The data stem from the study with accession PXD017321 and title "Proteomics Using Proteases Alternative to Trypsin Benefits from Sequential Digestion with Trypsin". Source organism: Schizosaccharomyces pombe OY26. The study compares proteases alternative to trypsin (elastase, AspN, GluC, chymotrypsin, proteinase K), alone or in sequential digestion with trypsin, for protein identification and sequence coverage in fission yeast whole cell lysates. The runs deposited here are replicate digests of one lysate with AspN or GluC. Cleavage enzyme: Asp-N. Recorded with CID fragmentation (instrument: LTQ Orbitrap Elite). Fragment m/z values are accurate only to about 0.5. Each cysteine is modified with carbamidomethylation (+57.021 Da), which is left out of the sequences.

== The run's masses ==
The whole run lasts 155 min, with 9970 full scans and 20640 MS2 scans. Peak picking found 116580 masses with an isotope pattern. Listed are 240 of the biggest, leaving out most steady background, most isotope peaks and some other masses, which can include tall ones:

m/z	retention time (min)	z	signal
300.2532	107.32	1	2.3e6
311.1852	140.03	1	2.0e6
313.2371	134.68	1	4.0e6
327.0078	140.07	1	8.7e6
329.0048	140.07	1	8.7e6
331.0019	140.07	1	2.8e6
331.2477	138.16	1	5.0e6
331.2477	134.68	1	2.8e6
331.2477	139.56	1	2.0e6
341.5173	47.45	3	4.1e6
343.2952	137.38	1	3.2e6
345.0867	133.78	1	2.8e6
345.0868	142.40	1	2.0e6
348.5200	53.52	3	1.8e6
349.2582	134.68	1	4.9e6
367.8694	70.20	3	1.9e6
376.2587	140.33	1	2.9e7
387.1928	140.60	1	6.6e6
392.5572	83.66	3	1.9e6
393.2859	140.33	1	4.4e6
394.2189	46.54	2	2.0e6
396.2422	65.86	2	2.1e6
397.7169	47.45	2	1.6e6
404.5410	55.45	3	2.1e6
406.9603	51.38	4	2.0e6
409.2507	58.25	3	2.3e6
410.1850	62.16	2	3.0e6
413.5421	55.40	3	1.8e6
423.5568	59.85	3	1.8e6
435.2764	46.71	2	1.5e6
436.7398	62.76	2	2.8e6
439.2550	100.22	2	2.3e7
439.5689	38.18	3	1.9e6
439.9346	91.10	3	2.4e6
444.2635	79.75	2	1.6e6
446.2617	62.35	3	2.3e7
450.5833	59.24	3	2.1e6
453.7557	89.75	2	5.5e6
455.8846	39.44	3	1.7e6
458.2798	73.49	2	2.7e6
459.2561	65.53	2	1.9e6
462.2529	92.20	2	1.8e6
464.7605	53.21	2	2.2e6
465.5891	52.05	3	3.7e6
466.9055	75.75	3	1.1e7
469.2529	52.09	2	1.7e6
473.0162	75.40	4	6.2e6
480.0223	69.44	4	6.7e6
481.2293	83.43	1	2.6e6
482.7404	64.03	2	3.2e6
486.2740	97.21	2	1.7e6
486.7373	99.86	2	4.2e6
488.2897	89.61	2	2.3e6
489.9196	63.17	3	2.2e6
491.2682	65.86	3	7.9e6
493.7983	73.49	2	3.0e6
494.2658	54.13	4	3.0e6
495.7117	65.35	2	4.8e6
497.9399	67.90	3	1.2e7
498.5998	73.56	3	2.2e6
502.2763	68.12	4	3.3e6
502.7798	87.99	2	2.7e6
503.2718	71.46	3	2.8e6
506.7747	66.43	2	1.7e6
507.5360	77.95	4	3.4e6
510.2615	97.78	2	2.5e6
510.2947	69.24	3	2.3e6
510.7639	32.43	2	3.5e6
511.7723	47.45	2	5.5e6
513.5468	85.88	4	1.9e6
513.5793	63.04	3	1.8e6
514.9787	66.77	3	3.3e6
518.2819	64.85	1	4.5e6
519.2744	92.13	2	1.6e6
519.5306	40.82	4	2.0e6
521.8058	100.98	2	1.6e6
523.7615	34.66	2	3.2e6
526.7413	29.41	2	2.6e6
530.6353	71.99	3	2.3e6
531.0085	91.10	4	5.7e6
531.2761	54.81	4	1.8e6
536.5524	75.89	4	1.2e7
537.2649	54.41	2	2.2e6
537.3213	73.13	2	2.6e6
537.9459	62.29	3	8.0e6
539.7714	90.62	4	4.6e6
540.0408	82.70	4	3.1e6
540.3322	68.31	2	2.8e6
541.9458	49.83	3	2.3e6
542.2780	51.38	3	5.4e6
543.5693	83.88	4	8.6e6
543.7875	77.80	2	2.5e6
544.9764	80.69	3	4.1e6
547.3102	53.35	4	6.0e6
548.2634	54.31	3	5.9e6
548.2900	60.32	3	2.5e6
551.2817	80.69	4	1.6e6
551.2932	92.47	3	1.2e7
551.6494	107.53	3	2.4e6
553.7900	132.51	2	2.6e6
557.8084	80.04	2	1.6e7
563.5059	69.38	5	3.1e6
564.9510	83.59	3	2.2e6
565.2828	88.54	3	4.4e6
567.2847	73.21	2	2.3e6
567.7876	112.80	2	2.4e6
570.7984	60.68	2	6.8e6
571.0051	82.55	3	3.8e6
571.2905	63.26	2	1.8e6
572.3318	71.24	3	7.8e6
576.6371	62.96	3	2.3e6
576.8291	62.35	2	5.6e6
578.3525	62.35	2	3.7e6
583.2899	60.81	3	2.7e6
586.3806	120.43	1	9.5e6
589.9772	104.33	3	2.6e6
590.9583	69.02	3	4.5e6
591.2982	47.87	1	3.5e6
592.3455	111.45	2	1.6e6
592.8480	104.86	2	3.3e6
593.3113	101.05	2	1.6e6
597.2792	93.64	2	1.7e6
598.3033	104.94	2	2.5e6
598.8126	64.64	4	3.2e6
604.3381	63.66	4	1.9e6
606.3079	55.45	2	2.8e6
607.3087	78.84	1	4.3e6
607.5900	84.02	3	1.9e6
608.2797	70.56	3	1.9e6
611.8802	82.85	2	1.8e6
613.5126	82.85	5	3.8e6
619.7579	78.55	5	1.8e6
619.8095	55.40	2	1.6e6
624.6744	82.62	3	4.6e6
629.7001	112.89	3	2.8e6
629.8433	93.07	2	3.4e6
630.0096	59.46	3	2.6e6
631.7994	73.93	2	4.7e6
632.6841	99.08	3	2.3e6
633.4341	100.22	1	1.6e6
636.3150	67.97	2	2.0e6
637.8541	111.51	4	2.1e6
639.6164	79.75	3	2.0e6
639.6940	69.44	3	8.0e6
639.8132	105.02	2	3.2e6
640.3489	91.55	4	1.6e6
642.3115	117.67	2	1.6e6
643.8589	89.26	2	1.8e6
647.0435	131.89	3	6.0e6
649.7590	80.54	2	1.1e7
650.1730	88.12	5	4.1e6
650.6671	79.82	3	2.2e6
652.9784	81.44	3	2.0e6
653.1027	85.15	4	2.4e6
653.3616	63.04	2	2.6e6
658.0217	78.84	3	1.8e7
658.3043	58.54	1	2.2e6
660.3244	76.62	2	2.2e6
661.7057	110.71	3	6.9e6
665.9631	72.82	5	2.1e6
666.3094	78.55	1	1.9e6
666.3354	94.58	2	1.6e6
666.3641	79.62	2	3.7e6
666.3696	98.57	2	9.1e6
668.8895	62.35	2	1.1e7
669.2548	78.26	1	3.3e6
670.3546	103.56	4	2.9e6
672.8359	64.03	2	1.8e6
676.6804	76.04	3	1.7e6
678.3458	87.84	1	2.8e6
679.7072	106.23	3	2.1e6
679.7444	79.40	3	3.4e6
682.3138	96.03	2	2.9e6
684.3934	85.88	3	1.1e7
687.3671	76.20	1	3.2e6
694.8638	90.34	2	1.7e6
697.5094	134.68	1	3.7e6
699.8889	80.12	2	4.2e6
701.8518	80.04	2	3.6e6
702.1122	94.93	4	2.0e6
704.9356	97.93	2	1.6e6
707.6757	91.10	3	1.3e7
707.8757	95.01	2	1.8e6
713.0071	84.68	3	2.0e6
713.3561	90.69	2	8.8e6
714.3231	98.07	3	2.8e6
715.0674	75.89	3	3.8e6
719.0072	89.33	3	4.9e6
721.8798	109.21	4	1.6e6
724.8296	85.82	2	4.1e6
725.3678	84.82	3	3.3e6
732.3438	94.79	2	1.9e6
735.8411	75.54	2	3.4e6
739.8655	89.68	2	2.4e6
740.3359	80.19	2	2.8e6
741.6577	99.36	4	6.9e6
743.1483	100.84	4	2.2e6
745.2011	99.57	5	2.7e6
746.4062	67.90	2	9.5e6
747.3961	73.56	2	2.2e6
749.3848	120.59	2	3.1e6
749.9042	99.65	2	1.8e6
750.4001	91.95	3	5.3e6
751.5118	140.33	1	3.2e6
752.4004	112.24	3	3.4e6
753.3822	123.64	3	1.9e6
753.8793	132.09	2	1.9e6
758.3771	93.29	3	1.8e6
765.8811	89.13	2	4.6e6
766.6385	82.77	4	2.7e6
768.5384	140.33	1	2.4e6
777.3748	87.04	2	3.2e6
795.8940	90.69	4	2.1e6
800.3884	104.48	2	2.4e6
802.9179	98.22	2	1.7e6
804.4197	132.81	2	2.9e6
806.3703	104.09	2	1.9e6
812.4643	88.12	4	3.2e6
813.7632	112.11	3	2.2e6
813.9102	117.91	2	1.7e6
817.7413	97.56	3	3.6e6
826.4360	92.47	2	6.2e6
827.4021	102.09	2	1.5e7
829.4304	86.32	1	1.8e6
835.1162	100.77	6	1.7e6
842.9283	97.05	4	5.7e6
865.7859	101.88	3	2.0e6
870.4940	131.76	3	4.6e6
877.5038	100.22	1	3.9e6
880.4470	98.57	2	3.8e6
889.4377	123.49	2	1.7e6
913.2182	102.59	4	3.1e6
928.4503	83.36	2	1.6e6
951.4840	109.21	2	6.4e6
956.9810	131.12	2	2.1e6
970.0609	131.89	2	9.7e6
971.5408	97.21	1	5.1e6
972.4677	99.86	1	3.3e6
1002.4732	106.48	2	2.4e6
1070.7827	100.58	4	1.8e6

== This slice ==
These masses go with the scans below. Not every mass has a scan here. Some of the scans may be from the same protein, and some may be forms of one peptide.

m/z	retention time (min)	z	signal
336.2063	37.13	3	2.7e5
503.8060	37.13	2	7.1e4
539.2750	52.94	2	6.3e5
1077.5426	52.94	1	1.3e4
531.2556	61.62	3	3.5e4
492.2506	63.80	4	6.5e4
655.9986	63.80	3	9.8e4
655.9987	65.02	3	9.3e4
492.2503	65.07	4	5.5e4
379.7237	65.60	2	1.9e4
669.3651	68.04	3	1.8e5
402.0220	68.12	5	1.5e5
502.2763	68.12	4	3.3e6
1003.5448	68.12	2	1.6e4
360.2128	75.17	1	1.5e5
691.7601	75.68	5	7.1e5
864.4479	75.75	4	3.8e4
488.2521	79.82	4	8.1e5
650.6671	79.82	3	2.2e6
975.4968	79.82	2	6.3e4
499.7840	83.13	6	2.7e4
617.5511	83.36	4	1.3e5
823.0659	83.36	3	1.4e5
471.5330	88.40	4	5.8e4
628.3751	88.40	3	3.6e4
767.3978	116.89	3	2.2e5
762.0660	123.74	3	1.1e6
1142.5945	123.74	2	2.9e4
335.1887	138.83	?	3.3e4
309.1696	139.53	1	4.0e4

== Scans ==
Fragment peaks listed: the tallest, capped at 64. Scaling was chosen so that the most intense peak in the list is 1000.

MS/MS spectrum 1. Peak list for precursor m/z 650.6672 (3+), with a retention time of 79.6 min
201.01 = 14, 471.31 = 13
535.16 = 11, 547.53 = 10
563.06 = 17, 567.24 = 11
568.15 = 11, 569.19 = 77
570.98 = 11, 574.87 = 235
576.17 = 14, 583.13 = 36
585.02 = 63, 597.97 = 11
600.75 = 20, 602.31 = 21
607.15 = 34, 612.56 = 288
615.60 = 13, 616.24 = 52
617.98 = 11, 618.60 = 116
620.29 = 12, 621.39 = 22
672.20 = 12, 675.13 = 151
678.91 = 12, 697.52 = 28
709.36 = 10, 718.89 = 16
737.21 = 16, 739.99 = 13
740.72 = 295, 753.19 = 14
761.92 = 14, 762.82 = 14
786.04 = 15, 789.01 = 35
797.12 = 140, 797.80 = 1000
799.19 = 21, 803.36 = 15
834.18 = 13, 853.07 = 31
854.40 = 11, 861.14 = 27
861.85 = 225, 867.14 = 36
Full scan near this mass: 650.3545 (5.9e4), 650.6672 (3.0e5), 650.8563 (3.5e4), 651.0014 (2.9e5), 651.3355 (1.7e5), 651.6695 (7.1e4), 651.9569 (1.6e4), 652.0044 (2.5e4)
Fragment assignments: 574.87 [y15^3]; 583.13 [y10^2]; 602.31 [b5]; 612.56 [y16^3]; 618.60 [y11^2]; 675.13 [y12^2]; 740.72 [y13^2]; 797.80 [y14^2]; 861.85 [y15^2]
Assignment: DLKNMIAAAREAREQYA (99%)

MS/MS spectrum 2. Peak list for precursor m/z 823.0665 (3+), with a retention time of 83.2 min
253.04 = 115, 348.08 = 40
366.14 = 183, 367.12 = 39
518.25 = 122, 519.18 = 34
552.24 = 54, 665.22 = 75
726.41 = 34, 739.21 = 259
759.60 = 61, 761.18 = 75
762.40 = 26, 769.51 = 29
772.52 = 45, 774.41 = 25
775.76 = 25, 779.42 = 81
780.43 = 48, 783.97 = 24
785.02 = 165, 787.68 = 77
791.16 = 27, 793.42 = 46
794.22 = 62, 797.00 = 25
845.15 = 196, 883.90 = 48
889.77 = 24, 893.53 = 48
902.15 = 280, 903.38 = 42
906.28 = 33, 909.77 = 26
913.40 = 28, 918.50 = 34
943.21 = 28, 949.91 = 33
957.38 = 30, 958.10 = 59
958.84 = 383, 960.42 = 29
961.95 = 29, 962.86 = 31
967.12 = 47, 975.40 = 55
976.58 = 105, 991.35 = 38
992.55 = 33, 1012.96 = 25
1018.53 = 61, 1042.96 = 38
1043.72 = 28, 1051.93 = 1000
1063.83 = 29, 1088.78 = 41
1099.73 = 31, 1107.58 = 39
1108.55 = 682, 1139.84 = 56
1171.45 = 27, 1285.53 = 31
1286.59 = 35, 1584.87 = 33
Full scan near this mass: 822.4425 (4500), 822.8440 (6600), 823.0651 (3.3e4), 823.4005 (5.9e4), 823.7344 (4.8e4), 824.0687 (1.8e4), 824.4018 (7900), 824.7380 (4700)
Fragment assignments: 253.04 [b2]; 348.08 [b3-H2O]; 366.14 [b3]; 367.12 [b3 iso1]; 518.25 [y5]; 519.18 [y5 iso1]; 552.24 [b4]; 665.22 [b5]; 739.21 [y19^3 or y13^2]; 775.76 [b13^2]; 779.42 [b6]; 780.43 [b6 iso1]; 785.02 [y20^3]; 845.15 [y15^2 or b14-H2O^2]; 902.15 [y16^2]; 958.84 [y17^2]; 975.40 [b16^2]; 991.35 [b8]; 1018.53 [y9]; 1051.93 [y18^2]; 1108.55 [y19^2]
Assignment: DHLWLNPDCGLKTRGWPETTA (99%)

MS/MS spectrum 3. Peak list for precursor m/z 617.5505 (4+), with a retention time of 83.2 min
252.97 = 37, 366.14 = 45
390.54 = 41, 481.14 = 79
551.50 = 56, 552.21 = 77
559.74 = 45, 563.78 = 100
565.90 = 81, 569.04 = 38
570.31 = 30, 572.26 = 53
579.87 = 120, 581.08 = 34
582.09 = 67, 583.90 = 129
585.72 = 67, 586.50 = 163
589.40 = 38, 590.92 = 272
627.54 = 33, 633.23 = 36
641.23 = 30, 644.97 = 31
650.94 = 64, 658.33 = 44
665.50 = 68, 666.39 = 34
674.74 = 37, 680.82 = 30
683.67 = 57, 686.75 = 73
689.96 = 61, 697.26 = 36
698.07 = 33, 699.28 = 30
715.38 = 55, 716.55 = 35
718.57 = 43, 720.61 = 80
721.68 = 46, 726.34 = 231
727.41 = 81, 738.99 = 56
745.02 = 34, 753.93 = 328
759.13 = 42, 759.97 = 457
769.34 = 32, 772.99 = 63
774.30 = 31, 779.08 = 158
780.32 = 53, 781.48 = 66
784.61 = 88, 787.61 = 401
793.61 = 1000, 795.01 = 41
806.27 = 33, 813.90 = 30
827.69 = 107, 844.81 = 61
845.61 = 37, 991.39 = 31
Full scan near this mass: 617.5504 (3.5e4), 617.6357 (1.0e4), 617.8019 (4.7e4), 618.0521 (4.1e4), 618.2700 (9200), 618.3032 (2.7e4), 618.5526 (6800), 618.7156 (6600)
Same neutral mass as scan 2, at another charge and at about the same time. The peaks in common include that scan's b2, b3, b4 and b8.
Fragment assignments: 252.97 [b2]; 366.14 [b3]; 552.21 [b4]; 563.78 [y15^3 or b14-H2O^3]; 726.34 [b18^3]; 759.97 [b19^3]; 787.61 [y14-H2O^2 or b20-H2O^3]; 793.61 [b20^3]; 991.39 [b8]
Assignment: DHLWLNPDCGLKTRGWPETTA (99%)

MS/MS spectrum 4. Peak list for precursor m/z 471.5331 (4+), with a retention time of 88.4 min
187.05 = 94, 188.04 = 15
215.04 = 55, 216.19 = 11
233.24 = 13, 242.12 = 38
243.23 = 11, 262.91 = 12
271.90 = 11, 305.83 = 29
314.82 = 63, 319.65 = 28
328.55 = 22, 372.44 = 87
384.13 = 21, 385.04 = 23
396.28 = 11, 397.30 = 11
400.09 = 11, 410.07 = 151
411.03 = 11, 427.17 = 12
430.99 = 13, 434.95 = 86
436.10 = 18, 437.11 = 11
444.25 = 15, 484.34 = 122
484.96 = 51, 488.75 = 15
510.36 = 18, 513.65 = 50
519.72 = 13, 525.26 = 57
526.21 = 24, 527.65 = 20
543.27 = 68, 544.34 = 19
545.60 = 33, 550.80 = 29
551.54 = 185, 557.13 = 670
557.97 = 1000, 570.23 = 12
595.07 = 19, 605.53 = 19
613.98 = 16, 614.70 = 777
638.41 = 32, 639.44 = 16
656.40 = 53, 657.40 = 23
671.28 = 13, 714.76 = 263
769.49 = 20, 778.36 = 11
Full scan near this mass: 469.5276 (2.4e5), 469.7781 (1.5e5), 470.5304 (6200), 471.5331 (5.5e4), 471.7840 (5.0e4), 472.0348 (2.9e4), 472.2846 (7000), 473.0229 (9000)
Fragment assignments: 187.05 [a2]; 215.04 [b2]; 372.44 [y10^3]; 410.07 [y11^3]; 434.95 [y8^2]; 484.34 [y9^2]; 525.26 [b5-H2O]; 543.27 [b5]; 544.34 [b5 iso1]; 557.13 [y15^3]; 557.97 [y10^2]; 614.70 [y11^2]; 638.41 [b6-H2O]; 639.44 [b6-H2O iso1]; 656.40 [b6]; 657.40 [b6 iso1]; 714.76 [y13^2]; 769.49 [b7]
Assignment: TILQSILFVTGNKHKLA (99%)

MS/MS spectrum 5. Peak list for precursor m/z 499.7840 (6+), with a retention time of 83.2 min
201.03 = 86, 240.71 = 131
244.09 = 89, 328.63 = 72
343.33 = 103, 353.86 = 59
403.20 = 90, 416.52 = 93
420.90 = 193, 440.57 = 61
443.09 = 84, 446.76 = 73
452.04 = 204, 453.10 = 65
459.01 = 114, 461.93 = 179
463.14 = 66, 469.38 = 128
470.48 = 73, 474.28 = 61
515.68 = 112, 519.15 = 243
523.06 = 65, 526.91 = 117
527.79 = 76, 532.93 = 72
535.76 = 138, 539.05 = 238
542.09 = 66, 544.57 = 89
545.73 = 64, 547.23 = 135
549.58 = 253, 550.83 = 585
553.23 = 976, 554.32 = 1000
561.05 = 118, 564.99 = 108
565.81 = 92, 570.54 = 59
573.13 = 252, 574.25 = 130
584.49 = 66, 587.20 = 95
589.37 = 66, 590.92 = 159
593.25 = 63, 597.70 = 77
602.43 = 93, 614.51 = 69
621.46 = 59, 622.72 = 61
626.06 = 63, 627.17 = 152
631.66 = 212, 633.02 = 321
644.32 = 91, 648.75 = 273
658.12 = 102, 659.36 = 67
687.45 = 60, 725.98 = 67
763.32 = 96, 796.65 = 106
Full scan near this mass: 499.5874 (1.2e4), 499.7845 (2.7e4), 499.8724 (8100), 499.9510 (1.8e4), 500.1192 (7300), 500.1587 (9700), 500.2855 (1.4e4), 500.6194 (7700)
Fragment assignments: 201.03 [a2]; 240.71 [y4^2]; 244.09 [y2]; 343.33 [y3]; 403.20 [b7^2]; 452.04 [b8^2]; 633.02 [y16^3]; 658.12 [b12^2]
Assignment: DIHSPRVPPVSEFKERIDAIVKHVPK (99%)

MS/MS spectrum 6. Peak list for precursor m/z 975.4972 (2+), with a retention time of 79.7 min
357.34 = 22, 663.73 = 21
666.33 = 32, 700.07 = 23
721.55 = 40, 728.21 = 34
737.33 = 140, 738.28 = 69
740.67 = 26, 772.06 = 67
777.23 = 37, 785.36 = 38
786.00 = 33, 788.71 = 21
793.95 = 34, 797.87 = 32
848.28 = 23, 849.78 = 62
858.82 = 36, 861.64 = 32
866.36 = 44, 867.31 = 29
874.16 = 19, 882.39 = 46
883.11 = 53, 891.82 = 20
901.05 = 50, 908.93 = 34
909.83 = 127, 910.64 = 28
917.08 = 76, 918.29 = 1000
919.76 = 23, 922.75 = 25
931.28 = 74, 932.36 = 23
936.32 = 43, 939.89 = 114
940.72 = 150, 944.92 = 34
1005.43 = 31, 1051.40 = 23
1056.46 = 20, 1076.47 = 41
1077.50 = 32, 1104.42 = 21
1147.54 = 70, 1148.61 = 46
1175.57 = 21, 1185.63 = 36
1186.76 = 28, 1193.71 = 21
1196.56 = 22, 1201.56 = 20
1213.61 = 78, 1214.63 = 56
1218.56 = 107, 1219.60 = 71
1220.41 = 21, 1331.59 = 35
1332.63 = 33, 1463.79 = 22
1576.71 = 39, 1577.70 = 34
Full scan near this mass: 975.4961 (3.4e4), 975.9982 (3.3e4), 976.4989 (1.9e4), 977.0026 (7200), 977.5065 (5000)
Fragment assignments: 357.34 [b3]; 666.33 [y5]; 737.33 [y6]; 738.28 [y6 iso1]; 848.28 [y7-H2O]; 866.36 [y7]; 867.31 [y7 iso1]; 918.29 [y16^2]; 1005.43 [y8-NH3]; 1076.47 [y9-NH3]; 1077.50 [y9-NH3 iso1]; 1147.54 [y10-NH3]; 1148.61 [y10-NH3 iso1]; 1185.63 [a11]; 1196.56 [b11-NH3]; 1213.61 [b11]; 1214.63 [b11 iso1]; 1218.56 [y11-NH3]; 1219.60 [y11-NH3 iso1]; 1331.59 [y12-NH3]; 1332.63 [y12-NH3 iso1]; 1576.71 [y14-NH3]; 1577.70 [y14-NH3 iso1]
Assignment: DLKNMIAAAREAREQYA (99%)

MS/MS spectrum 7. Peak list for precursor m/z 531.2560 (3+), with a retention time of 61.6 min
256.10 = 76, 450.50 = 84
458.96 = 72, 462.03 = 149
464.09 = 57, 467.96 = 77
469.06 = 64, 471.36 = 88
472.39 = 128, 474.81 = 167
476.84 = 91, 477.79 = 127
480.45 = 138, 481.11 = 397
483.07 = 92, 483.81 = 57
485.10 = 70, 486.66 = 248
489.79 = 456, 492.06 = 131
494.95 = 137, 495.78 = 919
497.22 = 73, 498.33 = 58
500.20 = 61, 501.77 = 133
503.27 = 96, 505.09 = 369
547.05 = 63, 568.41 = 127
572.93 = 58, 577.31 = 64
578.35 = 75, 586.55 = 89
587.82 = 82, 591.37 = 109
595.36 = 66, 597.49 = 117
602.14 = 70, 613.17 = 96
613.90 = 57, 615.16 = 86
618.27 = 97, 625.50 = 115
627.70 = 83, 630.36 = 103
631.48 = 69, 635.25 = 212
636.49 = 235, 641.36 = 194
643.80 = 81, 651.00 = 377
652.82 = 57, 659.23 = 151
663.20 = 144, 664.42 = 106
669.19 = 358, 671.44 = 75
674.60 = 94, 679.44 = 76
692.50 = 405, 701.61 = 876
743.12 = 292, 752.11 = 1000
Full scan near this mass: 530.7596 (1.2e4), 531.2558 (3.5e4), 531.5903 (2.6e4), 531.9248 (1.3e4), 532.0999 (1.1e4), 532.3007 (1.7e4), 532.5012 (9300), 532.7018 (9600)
Fragment assignments: 500.20 [y5-H2O]; 586.55 [b10^2]; 630.36 [y11^2]; 651.00 [b11^2]; 659.23 [y12^2]; 692.50 [b12-H2O^2]; 701.61 [b12^2]; 752.11 [b13^2]
Assignment: DCGLKTRGWPETTA (99%)

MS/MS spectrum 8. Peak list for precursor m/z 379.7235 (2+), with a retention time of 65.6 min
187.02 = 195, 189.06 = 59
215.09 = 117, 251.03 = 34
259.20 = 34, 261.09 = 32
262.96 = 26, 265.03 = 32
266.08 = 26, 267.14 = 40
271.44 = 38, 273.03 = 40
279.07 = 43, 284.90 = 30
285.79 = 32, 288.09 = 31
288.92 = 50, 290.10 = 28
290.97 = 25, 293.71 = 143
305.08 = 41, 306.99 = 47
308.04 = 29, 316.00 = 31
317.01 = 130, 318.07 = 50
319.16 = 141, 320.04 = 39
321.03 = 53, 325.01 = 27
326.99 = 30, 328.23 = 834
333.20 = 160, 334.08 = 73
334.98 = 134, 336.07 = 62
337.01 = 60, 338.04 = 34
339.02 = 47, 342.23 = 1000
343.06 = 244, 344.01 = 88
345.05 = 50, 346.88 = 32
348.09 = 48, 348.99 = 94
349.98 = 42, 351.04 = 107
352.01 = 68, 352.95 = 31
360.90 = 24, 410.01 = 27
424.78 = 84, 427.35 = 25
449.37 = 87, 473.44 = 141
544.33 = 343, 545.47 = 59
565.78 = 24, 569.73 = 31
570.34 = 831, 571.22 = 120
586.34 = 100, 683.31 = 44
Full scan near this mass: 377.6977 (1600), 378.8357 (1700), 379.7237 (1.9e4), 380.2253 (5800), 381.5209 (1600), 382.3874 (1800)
Fragment assignments: 187.02 [a2]; 189.06 [y2]; 215.09 [b2]; 342.23 [b6^2]; 544.33 [y5]; 545.47 [y5 iso1]; 570.34 [b5]; 571.22 [b5 iso1]; 683.31 [b6]
Assignment: DVKNILG (50%) or VDLNKLG (30%)
Another sequence also explains some of the peaks.

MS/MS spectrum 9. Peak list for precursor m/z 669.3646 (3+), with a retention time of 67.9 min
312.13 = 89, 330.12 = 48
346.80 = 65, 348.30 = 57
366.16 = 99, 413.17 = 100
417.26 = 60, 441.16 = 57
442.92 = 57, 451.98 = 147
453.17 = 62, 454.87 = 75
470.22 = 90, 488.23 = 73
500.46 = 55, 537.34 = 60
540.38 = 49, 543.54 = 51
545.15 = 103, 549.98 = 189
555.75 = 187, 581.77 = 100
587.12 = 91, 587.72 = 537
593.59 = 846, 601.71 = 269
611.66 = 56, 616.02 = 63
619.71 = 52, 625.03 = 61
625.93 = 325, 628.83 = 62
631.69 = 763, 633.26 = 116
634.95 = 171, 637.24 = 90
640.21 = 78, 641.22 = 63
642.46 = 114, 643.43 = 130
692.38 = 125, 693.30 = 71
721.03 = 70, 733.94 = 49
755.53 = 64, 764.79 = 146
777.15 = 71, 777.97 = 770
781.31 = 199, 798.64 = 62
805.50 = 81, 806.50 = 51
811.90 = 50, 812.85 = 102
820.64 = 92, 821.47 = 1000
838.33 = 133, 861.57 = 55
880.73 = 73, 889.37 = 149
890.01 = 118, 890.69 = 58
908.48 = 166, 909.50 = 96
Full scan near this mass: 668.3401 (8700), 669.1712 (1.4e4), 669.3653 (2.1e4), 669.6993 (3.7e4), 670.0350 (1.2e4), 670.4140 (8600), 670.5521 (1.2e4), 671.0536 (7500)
Fragment assignments: 366.16 [b3]; 417.26 [y3]; 451.98 [b8^2]; 549.98 [b10^2]; 593.59 [b11^2 or y15^3]; 625.93 [b16^3]; 692.38 [y5]; 693.30 [y5 iso1]; 805.50 [b7]; 806.50 [b7 iso1]; 821.47 [y6]; 889.37 [y15^2]; 908.48 [y7]; 909.50 [y7 iso1]
Assignment: DIHSPRVPPVSEFKERI (99%)

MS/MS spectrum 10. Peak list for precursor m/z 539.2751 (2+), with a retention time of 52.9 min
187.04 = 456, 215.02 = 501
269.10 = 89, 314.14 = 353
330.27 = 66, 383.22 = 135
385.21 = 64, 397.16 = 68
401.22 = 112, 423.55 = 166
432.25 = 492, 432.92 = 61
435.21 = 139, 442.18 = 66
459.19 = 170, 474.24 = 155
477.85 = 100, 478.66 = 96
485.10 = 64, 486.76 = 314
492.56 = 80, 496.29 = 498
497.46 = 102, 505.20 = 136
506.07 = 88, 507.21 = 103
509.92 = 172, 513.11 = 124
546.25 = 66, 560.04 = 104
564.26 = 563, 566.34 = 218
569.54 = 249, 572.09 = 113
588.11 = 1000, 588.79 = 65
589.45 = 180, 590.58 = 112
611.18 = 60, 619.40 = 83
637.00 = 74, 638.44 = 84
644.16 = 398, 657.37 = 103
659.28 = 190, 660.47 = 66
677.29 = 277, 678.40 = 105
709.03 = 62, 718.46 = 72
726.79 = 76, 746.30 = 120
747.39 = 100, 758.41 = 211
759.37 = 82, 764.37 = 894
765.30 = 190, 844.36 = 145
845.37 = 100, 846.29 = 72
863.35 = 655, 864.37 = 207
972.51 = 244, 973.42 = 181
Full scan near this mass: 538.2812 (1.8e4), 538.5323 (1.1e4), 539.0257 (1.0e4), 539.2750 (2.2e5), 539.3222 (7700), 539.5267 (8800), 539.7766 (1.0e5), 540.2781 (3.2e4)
Fragment assignments: 187.04 [a2]; 215.02 [b2]; 314.14 [b3]; 330.27 [y6-H2O^2]; 401.22 [b4]; 432.25 [y8^2]; 435.21 [y4]; 486.76 [b9^2]; 496.29 [b5-H2O]; 497.46 [b5-H2O iso1]; 546.25 [y5-H2O]; 564.26 [y5]; 659.28 [y6-H2O]; 660.47 [y6-H2O iso1]; 677.29 [y6]; 678.40 [y6 iso1]; 746.30 [y7-H2O]; 764.37 [y7]; 765.30 [y7 iso1]; 844.36 [b8]; 863.35 [y8]; 864.37 [y8 iso1]; 972.51 [b9]; 973.42 [b9 iso1]
Assignment: DVVSIENSKS (99%)

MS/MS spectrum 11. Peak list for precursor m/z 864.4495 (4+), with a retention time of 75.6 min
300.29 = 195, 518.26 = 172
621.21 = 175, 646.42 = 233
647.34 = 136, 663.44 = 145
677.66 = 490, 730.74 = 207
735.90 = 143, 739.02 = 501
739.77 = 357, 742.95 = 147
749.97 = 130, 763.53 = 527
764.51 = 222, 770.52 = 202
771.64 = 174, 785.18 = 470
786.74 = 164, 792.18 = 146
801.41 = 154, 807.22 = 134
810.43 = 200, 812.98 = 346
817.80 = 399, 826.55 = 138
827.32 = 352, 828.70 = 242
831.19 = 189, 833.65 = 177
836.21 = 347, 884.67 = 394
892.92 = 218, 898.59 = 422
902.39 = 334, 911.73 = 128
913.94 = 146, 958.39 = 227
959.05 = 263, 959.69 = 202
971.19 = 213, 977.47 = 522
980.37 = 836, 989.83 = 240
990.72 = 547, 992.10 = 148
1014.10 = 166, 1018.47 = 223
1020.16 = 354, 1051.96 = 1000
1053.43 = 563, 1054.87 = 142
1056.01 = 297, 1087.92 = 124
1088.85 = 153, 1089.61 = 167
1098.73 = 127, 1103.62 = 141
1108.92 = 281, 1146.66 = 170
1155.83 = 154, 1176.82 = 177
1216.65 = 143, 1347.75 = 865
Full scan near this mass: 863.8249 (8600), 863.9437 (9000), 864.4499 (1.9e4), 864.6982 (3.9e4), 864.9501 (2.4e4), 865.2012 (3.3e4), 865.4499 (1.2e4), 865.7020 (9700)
Relative to scan 2, the neutral mass is about 987.59 Da heavier. Shared peaks include scan 2's y5, y9, y16^2, y17^2 and y18^2.
Fragment assignments: 300.29 [b3]; 518.26 [y5]; 646.42 [b6-H2O]; 677.66 [b12^2]; 739.02 [y13^2 or y19^3]; 763.53 [b7]; 764.51 [b7 iso1]; 770.52 [b13^2 or b20^3]; 827.32 [b14^2]; 902.39 [y16^2]; 958.39 [y17^2]; 1018.47 [y9]; 1051.96 [y18^2]; 1098.73 [b19^2]; 1103.62 [b10]; 1146.66 [y10]; 1176.82 [y20^2]; 1347.75 [b23^2]
Assignment: DAIVKHVPKDHLWLNPDCGLKTRGWPETTA (99%)

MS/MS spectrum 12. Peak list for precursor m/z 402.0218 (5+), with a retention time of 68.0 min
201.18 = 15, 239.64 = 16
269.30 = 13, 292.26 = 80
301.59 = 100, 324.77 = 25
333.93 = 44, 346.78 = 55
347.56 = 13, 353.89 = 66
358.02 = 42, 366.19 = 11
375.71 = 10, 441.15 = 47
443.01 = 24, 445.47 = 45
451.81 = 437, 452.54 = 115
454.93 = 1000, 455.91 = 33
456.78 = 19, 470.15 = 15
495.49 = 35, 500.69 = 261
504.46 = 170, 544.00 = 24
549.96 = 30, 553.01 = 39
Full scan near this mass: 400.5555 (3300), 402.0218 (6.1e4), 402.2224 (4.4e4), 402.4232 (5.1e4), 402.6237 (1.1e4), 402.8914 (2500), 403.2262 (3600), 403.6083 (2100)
Fragment assignments: 301.59 [b8^3]; 346.78 [y5^2]; 353.89 [b6^2]; 451.81 [b8^2]; 454.93 [y7^2]; 500.69 [b9^2]; 504.46 [y8^2]; 549.96 [b10^2]; 553.01 [y9^2]
Assignment: DIHSPRVPPVSEFKERI (99%)

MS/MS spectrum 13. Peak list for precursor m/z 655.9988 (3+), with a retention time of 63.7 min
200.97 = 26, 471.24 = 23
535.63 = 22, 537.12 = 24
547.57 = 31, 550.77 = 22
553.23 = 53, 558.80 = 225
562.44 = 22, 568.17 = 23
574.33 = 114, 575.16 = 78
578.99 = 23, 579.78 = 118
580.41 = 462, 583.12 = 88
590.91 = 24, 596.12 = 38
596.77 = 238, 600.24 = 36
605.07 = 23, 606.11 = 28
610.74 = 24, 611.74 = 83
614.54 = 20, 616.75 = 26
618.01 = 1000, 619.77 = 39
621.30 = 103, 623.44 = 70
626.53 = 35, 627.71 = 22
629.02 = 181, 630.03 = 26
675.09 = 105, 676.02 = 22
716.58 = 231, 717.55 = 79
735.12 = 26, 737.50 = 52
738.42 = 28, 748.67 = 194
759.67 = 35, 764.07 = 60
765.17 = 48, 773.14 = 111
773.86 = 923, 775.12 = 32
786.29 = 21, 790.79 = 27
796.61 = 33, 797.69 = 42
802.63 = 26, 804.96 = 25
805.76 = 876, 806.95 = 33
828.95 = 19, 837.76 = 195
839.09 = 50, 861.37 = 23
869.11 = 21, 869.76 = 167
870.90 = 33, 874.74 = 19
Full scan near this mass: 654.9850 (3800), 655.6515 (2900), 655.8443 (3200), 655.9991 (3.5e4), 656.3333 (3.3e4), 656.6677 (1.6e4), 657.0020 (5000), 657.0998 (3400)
Relative to scan 1, this peptide measures about 15.99 Da heavier. The peaks in common include that scan's y10^2 and y12^2. Moved by the same mass, divided by the ion's charge: scan 1's y13^2 to 748.67, y14^2 to 805.76, y15^2 to 869.76, y15^3 to 580.41.
Fragment assignments: 471.24 [b4]; 580.41 [y15^3]; 583.12 [y10^2]; 600.24 [b5-H2O]; 675.09 [y12^2]; 737.50 [y6]; 738.42 [y6 iso1]; 748.67 [y13^2]; 805.76 [y14^2]; 869.76 [y15^2]
Assignment: DLKNM[Oxidation]IAAAREAREQYA (99%)

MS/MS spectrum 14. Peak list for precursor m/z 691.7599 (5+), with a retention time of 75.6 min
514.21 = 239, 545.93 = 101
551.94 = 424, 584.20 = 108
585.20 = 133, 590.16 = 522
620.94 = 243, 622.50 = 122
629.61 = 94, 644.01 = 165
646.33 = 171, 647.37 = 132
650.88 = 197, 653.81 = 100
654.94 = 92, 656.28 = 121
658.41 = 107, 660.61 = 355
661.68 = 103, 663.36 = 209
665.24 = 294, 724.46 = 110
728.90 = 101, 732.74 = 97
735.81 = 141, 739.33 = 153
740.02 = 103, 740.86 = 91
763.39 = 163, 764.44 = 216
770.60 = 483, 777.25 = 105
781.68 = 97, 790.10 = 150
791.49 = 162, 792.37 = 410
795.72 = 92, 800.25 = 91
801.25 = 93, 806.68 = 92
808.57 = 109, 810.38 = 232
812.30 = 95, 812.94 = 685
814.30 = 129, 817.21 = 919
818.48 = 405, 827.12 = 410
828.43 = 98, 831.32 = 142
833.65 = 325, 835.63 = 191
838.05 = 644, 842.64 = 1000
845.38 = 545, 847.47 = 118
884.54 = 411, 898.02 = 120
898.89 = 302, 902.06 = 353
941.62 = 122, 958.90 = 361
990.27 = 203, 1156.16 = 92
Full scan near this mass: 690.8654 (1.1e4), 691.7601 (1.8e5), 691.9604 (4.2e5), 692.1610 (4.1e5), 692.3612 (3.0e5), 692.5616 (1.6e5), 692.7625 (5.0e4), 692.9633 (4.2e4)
The same neutral mass as scan 11, at another charge and at about the same time. Recurring here: that scan's b7, b14^2 and y16^2.
Fragment assignments: 620.94 [b11^2]; 646.33 [b6-H2O]; 660.61 [b17^3]; 763.39 [b7]; 770.60 [b13^2 or b20^3]; 827.12 [b14^2]; 845.38 [y15^2]; 902.06 [y16^2]; 958.90 [y17^2]; 990.27 [b17^2]
Assignment: DAIVKHVPKDHLWLNPDCGLKTRGWPETTA (90%)

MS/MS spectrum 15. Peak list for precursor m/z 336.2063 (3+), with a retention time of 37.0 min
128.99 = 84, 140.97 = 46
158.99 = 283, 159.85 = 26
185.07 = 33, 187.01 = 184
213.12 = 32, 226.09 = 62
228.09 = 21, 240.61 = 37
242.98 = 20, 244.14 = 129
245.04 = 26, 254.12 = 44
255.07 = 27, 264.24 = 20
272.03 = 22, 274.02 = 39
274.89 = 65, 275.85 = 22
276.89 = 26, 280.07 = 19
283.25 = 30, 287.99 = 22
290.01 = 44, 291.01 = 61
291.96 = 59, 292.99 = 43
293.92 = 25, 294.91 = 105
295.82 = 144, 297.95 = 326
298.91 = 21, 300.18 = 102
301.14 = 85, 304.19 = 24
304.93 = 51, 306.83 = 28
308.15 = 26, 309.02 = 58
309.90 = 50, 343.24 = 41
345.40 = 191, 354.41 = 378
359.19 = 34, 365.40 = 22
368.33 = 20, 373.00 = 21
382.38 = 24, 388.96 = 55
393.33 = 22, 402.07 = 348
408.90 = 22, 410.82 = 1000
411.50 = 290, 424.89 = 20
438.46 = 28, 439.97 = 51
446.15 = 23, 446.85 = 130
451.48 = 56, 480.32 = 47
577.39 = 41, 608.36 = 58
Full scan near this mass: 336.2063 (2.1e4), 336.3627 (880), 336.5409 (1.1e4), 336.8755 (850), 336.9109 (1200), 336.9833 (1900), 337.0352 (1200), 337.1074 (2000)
Fragment assignments: 128.99 [y1-H2O]; 158.99 [a2]; 187.01 [b2]; 244.14 [y2]; 297.95 [y8^3]; 300.18 [b3]; 343.24 [y3]; 354.41 [y6^2]; 410.82 [y7^2]; 480.32 [y4]; 608.36 [y5]
Assignment: DAIVKHVPK (99%)

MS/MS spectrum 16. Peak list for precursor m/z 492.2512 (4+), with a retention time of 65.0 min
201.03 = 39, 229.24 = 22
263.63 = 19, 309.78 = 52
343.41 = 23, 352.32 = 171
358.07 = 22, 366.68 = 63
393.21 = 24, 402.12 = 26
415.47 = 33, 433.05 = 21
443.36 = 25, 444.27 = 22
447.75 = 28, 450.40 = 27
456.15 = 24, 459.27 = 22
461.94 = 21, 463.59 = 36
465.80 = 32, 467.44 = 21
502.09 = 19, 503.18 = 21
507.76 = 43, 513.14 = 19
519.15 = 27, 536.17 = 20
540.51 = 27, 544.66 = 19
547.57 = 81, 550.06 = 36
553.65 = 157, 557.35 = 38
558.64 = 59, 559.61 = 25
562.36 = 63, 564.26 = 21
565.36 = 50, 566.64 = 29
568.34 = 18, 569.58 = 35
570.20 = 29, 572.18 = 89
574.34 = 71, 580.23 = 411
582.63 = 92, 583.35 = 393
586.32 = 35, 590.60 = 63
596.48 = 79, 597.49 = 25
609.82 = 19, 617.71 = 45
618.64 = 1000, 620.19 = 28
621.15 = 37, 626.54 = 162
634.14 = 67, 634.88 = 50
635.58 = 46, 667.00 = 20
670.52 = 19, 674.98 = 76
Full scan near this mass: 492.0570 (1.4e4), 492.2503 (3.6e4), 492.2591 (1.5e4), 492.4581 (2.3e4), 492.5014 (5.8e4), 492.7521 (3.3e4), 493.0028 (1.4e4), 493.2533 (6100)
Compared with scan 1, this peptide measures about 16.00 Da heavier. The peaks in common include that scan's y10^2 and y11^2. Moved by the same mass, divided by the ion's charge: that scan's y15^3 to 580.23.
Fragment assignments: 229.24 [b2]; 547.57 [y9^2]; 572.18 [b15^3]; 580.23 [y15^3]; 582.63 [y10^2]; 618.64 [y11^2]; 626.54 [b16^3]
Assignment: DLKNM[Oxidation]IAAAREAREQYA (90%)

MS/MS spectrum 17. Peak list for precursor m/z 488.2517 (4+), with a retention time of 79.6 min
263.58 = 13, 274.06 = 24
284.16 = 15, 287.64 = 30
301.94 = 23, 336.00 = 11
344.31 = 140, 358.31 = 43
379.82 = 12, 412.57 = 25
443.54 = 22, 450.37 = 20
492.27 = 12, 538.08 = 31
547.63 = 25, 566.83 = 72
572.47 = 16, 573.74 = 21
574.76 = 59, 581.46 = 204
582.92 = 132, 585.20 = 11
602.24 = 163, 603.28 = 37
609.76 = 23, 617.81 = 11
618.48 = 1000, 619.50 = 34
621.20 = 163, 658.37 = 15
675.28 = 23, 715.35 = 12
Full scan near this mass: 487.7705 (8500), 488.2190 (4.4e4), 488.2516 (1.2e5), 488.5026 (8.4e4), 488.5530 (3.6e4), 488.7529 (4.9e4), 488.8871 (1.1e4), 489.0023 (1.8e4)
The same neutral mass as scan 1, at another charge and at about the same time. The peaks in common include scan 1's b5, y10^2 and y11^2.
Fragment assignments: 358.31 [b6^2]; 582.92 [y10^2]; 602.24 [b5]; 603.28 [b5 iso1]; 618.48 [y11^2]; 621.20 [b16^3]
Assignment: DLKNMIAAAREAREQYA (90%)

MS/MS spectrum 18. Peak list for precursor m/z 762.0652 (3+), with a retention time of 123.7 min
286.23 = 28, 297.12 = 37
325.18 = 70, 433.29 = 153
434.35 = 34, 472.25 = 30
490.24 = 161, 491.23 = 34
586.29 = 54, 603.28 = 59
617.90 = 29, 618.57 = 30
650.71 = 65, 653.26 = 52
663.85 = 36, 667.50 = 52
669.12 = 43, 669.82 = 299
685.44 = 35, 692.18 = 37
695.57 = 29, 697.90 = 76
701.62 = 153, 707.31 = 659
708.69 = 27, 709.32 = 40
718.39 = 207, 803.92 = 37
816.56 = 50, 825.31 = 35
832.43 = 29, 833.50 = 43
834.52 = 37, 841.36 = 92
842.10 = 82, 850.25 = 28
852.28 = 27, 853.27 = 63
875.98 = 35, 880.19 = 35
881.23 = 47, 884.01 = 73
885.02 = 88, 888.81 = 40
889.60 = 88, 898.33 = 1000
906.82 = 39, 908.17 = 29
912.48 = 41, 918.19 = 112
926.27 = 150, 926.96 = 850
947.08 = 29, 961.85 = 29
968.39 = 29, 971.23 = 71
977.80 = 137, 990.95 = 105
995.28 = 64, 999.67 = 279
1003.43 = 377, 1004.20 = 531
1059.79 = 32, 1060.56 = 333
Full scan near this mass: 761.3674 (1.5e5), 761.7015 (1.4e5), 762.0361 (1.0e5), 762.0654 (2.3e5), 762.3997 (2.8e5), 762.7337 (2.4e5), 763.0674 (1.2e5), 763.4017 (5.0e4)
Fragment assignments: 433.29 [y4]; 434.35 [y4 iso1]; 490.24 [y5]; 491.23 [y5 iso1]; 603.28 [y6]; 667.50 [b11^2]; 707.31 [b19^3]; 841.36 [b14^2]; 898.33 [b15^2]; 926.96 [b16^2]; 1003.43 [b18^2]
Assignment: DMKLLNVLSRYTSCIGPGLF (90%)

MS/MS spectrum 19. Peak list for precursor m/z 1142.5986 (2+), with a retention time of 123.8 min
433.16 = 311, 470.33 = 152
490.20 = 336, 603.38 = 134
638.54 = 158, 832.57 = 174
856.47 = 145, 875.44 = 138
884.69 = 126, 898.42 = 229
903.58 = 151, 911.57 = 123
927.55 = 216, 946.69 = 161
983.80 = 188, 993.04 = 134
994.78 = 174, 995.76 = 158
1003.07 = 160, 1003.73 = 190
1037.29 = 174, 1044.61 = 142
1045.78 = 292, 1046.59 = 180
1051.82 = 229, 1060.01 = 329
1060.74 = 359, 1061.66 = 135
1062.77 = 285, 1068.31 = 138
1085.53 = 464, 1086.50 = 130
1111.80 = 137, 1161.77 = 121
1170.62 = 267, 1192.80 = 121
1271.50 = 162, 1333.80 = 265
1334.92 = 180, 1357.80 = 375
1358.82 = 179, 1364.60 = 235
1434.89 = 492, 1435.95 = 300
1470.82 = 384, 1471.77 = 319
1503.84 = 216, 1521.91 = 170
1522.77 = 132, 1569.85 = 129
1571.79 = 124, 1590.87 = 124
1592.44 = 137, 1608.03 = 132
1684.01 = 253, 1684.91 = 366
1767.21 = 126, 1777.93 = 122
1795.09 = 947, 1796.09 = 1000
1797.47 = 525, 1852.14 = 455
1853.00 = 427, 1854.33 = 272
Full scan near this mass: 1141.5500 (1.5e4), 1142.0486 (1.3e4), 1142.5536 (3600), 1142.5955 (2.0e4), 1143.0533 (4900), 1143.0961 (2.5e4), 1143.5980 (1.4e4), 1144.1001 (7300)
Same neutral mass as scan 18, in a different charge state and at about the same time. The peaks in common include that scan's b18^2, y4, y5 and y6.
Fragment assignments: 433.16 [y4]; 470.33 [b4-H2O]; 490.20 [y5]; 603.38 [y6]; 832.57 [y8-H2O or b14-H2O^2]; 927.55 [b8]; 1003.73 [b18^2]; 1060.01 [b19^2]; 1085.53 [y19^2]; 1170.62 [b10]; 1333.80 [b11]; 1334.92 [b11 iso1]; 1357.80 [y12]; 1358.82 [y12 iso1]; 1434.89 [b12]; 1435.95 [b12 iso1]; 1470.82 [y13]; 1471.77 [y13 iso1]; 1503.84 [b13-H2O]; 1521.91 [b13]; 1522.77 [b13 iso1]; 1569.85 [y14]; 1684.01 [y15]; 1777.93 [b15-NH3]; 1795.09 [b15]; 1796.09 [b15 iso1]; 1852.14 [b16]; 1853.00 [b16 iso1]
Assignment: DMKLLNVLSRYTSCIGPGLF (99%)

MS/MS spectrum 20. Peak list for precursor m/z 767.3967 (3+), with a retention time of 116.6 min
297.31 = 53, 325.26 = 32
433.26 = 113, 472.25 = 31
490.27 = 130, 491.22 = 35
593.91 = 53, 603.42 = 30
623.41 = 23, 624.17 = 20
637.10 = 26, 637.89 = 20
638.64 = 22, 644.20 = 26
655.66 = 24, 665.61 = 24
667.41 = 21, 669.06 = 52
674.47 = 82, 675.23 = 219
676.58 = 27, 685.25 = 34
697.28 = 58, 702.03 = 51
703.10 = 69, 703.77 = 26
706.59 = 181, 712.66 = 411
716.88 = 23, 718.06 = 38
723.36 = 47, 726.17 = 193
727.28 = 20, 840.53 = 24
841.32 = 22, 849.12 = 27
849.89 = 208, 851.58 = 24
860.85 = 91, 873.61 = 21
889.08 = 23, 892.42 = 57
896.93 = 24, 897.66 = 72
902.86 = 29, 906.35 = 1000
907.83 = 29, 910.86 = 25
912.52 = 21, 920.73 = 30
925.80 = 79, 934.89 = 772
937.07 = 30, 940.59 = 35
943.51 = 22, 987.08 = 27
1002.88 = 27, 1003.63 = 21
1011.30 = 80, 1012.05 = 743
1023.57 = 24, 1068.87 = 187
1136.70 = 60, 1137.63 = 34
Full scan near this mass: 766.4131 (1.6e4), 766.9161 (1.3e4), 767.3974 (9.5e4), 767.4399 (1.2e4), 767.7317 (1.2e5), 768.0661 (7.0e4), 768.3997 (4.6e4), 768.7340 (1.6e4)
Against scan 19, the neutral mass is about 15.99 Da heavier. Recurring here: scan 19's y4, y5 and y6. Moved by the same mass: scan 19's b8 to 943.51.
Fragment assignments: 433.26 [y4]; 490.27 [y5]; 491.22 [y5 iso1]; 593.91 [b10^2]; 603.42 [y6]; 675.23 [b11^2]; 706.59 [b19-H2O^3]; 712.66 [b19^3]; 726.17 [b12^2]; 849.89 [b14^2]; 906.35 [b15^2]; 934.89 [b16^2]; 943.51 [b8]
Assignment: DM[Oxidation]KLLNVLSRYTSCIGPGLF (90%)

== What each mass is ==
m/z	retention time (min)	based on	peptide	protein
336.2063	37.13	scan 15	DAIVKHVPK	met26
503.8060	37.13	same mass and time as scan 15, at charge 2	DAIVKHVPK	met26
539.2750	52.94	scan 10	DVVSIENSKS	met26
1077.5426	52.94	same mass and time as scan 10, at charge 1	DVVSIENSKS	met26
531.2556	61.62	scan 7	DCGLKTRGWPETTA	met26
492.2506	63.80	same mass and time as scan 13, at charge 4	DLKNM[Oxidation]IAAAREAREQYA	met26
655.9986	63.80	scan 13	DLKNM[Oxidation]IAAAREAREQYA	met26
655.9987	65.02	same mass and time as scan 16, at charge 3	DLKNM[Oxidation]IAAAREAREQYA	met26
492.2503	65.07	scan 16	DLKNM[Oxidation]IAAAREAREQYA	met26
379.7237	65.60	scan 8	DVKNILG (uncertain)	SPCC830.10, if the peptide is right
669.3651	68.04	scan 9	DIHSPRVPPVSEFKERI	met26
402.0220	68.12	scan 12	DIHSPRVPPVSEFKERI	met26
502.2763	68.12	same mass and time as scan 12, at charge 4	DIHSPRVPPVSEFKERI	met26
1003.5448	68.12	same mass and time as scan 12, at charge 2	DIHSPRVPPVSEFKERI	met26
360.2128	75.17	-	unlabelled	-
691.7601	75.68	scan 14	DAIVKHVPKDHLWLNPDCGLKTRGWPETTA	met26
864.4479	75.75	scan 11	DAIVKHVPKDHLWLNPDCGLKTRGWPETTA	met26
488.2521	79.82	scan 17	DLKNMIAAAREAREQYA	met26
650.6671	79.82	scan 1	DLKNMIAAAREAREQYA	met26
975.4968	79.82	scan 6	DLKNMIAAAREAREQYA	met26
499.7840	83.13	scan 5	DIHSPRVPPVSEFKERIDAIVKHVPK	met26
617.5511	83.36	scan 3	DHLWLNPDCGLKTRGWPETTA	met26
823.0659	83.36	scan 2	DHLWLNPDCGLKTRGWPETTA	met26
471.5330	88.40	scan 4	TILQSILFVTGNKHKLA	SPCC830.10
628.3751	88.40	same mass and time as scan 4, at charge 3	TILQSILFVTGNKHKLA	SPCC830.10
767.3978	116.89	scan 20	DM[Oxidation]KLLNVLSRYTSCIGPGLF	met26
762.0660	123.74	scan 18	DMKLLNVLSRYTSCIGPGLF	met26
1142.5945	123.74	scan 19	DMKLLNVLSRYTSCIGPGLF	met26
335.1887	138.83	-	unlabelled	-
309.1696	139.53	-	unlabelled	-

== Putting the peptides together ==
- Scans 1, 2, 3, 5, 6, 7, 9, 10, 11, 12, 13, 14, 15, 16, 17, 18, 19 and 20: 9 peptides of Probable 5-methyltetrahydropteroyltriglutamate--homocysteine methyltransferase (met26, Q9UT19). These scans cover residues 671-764 of its 764 residues.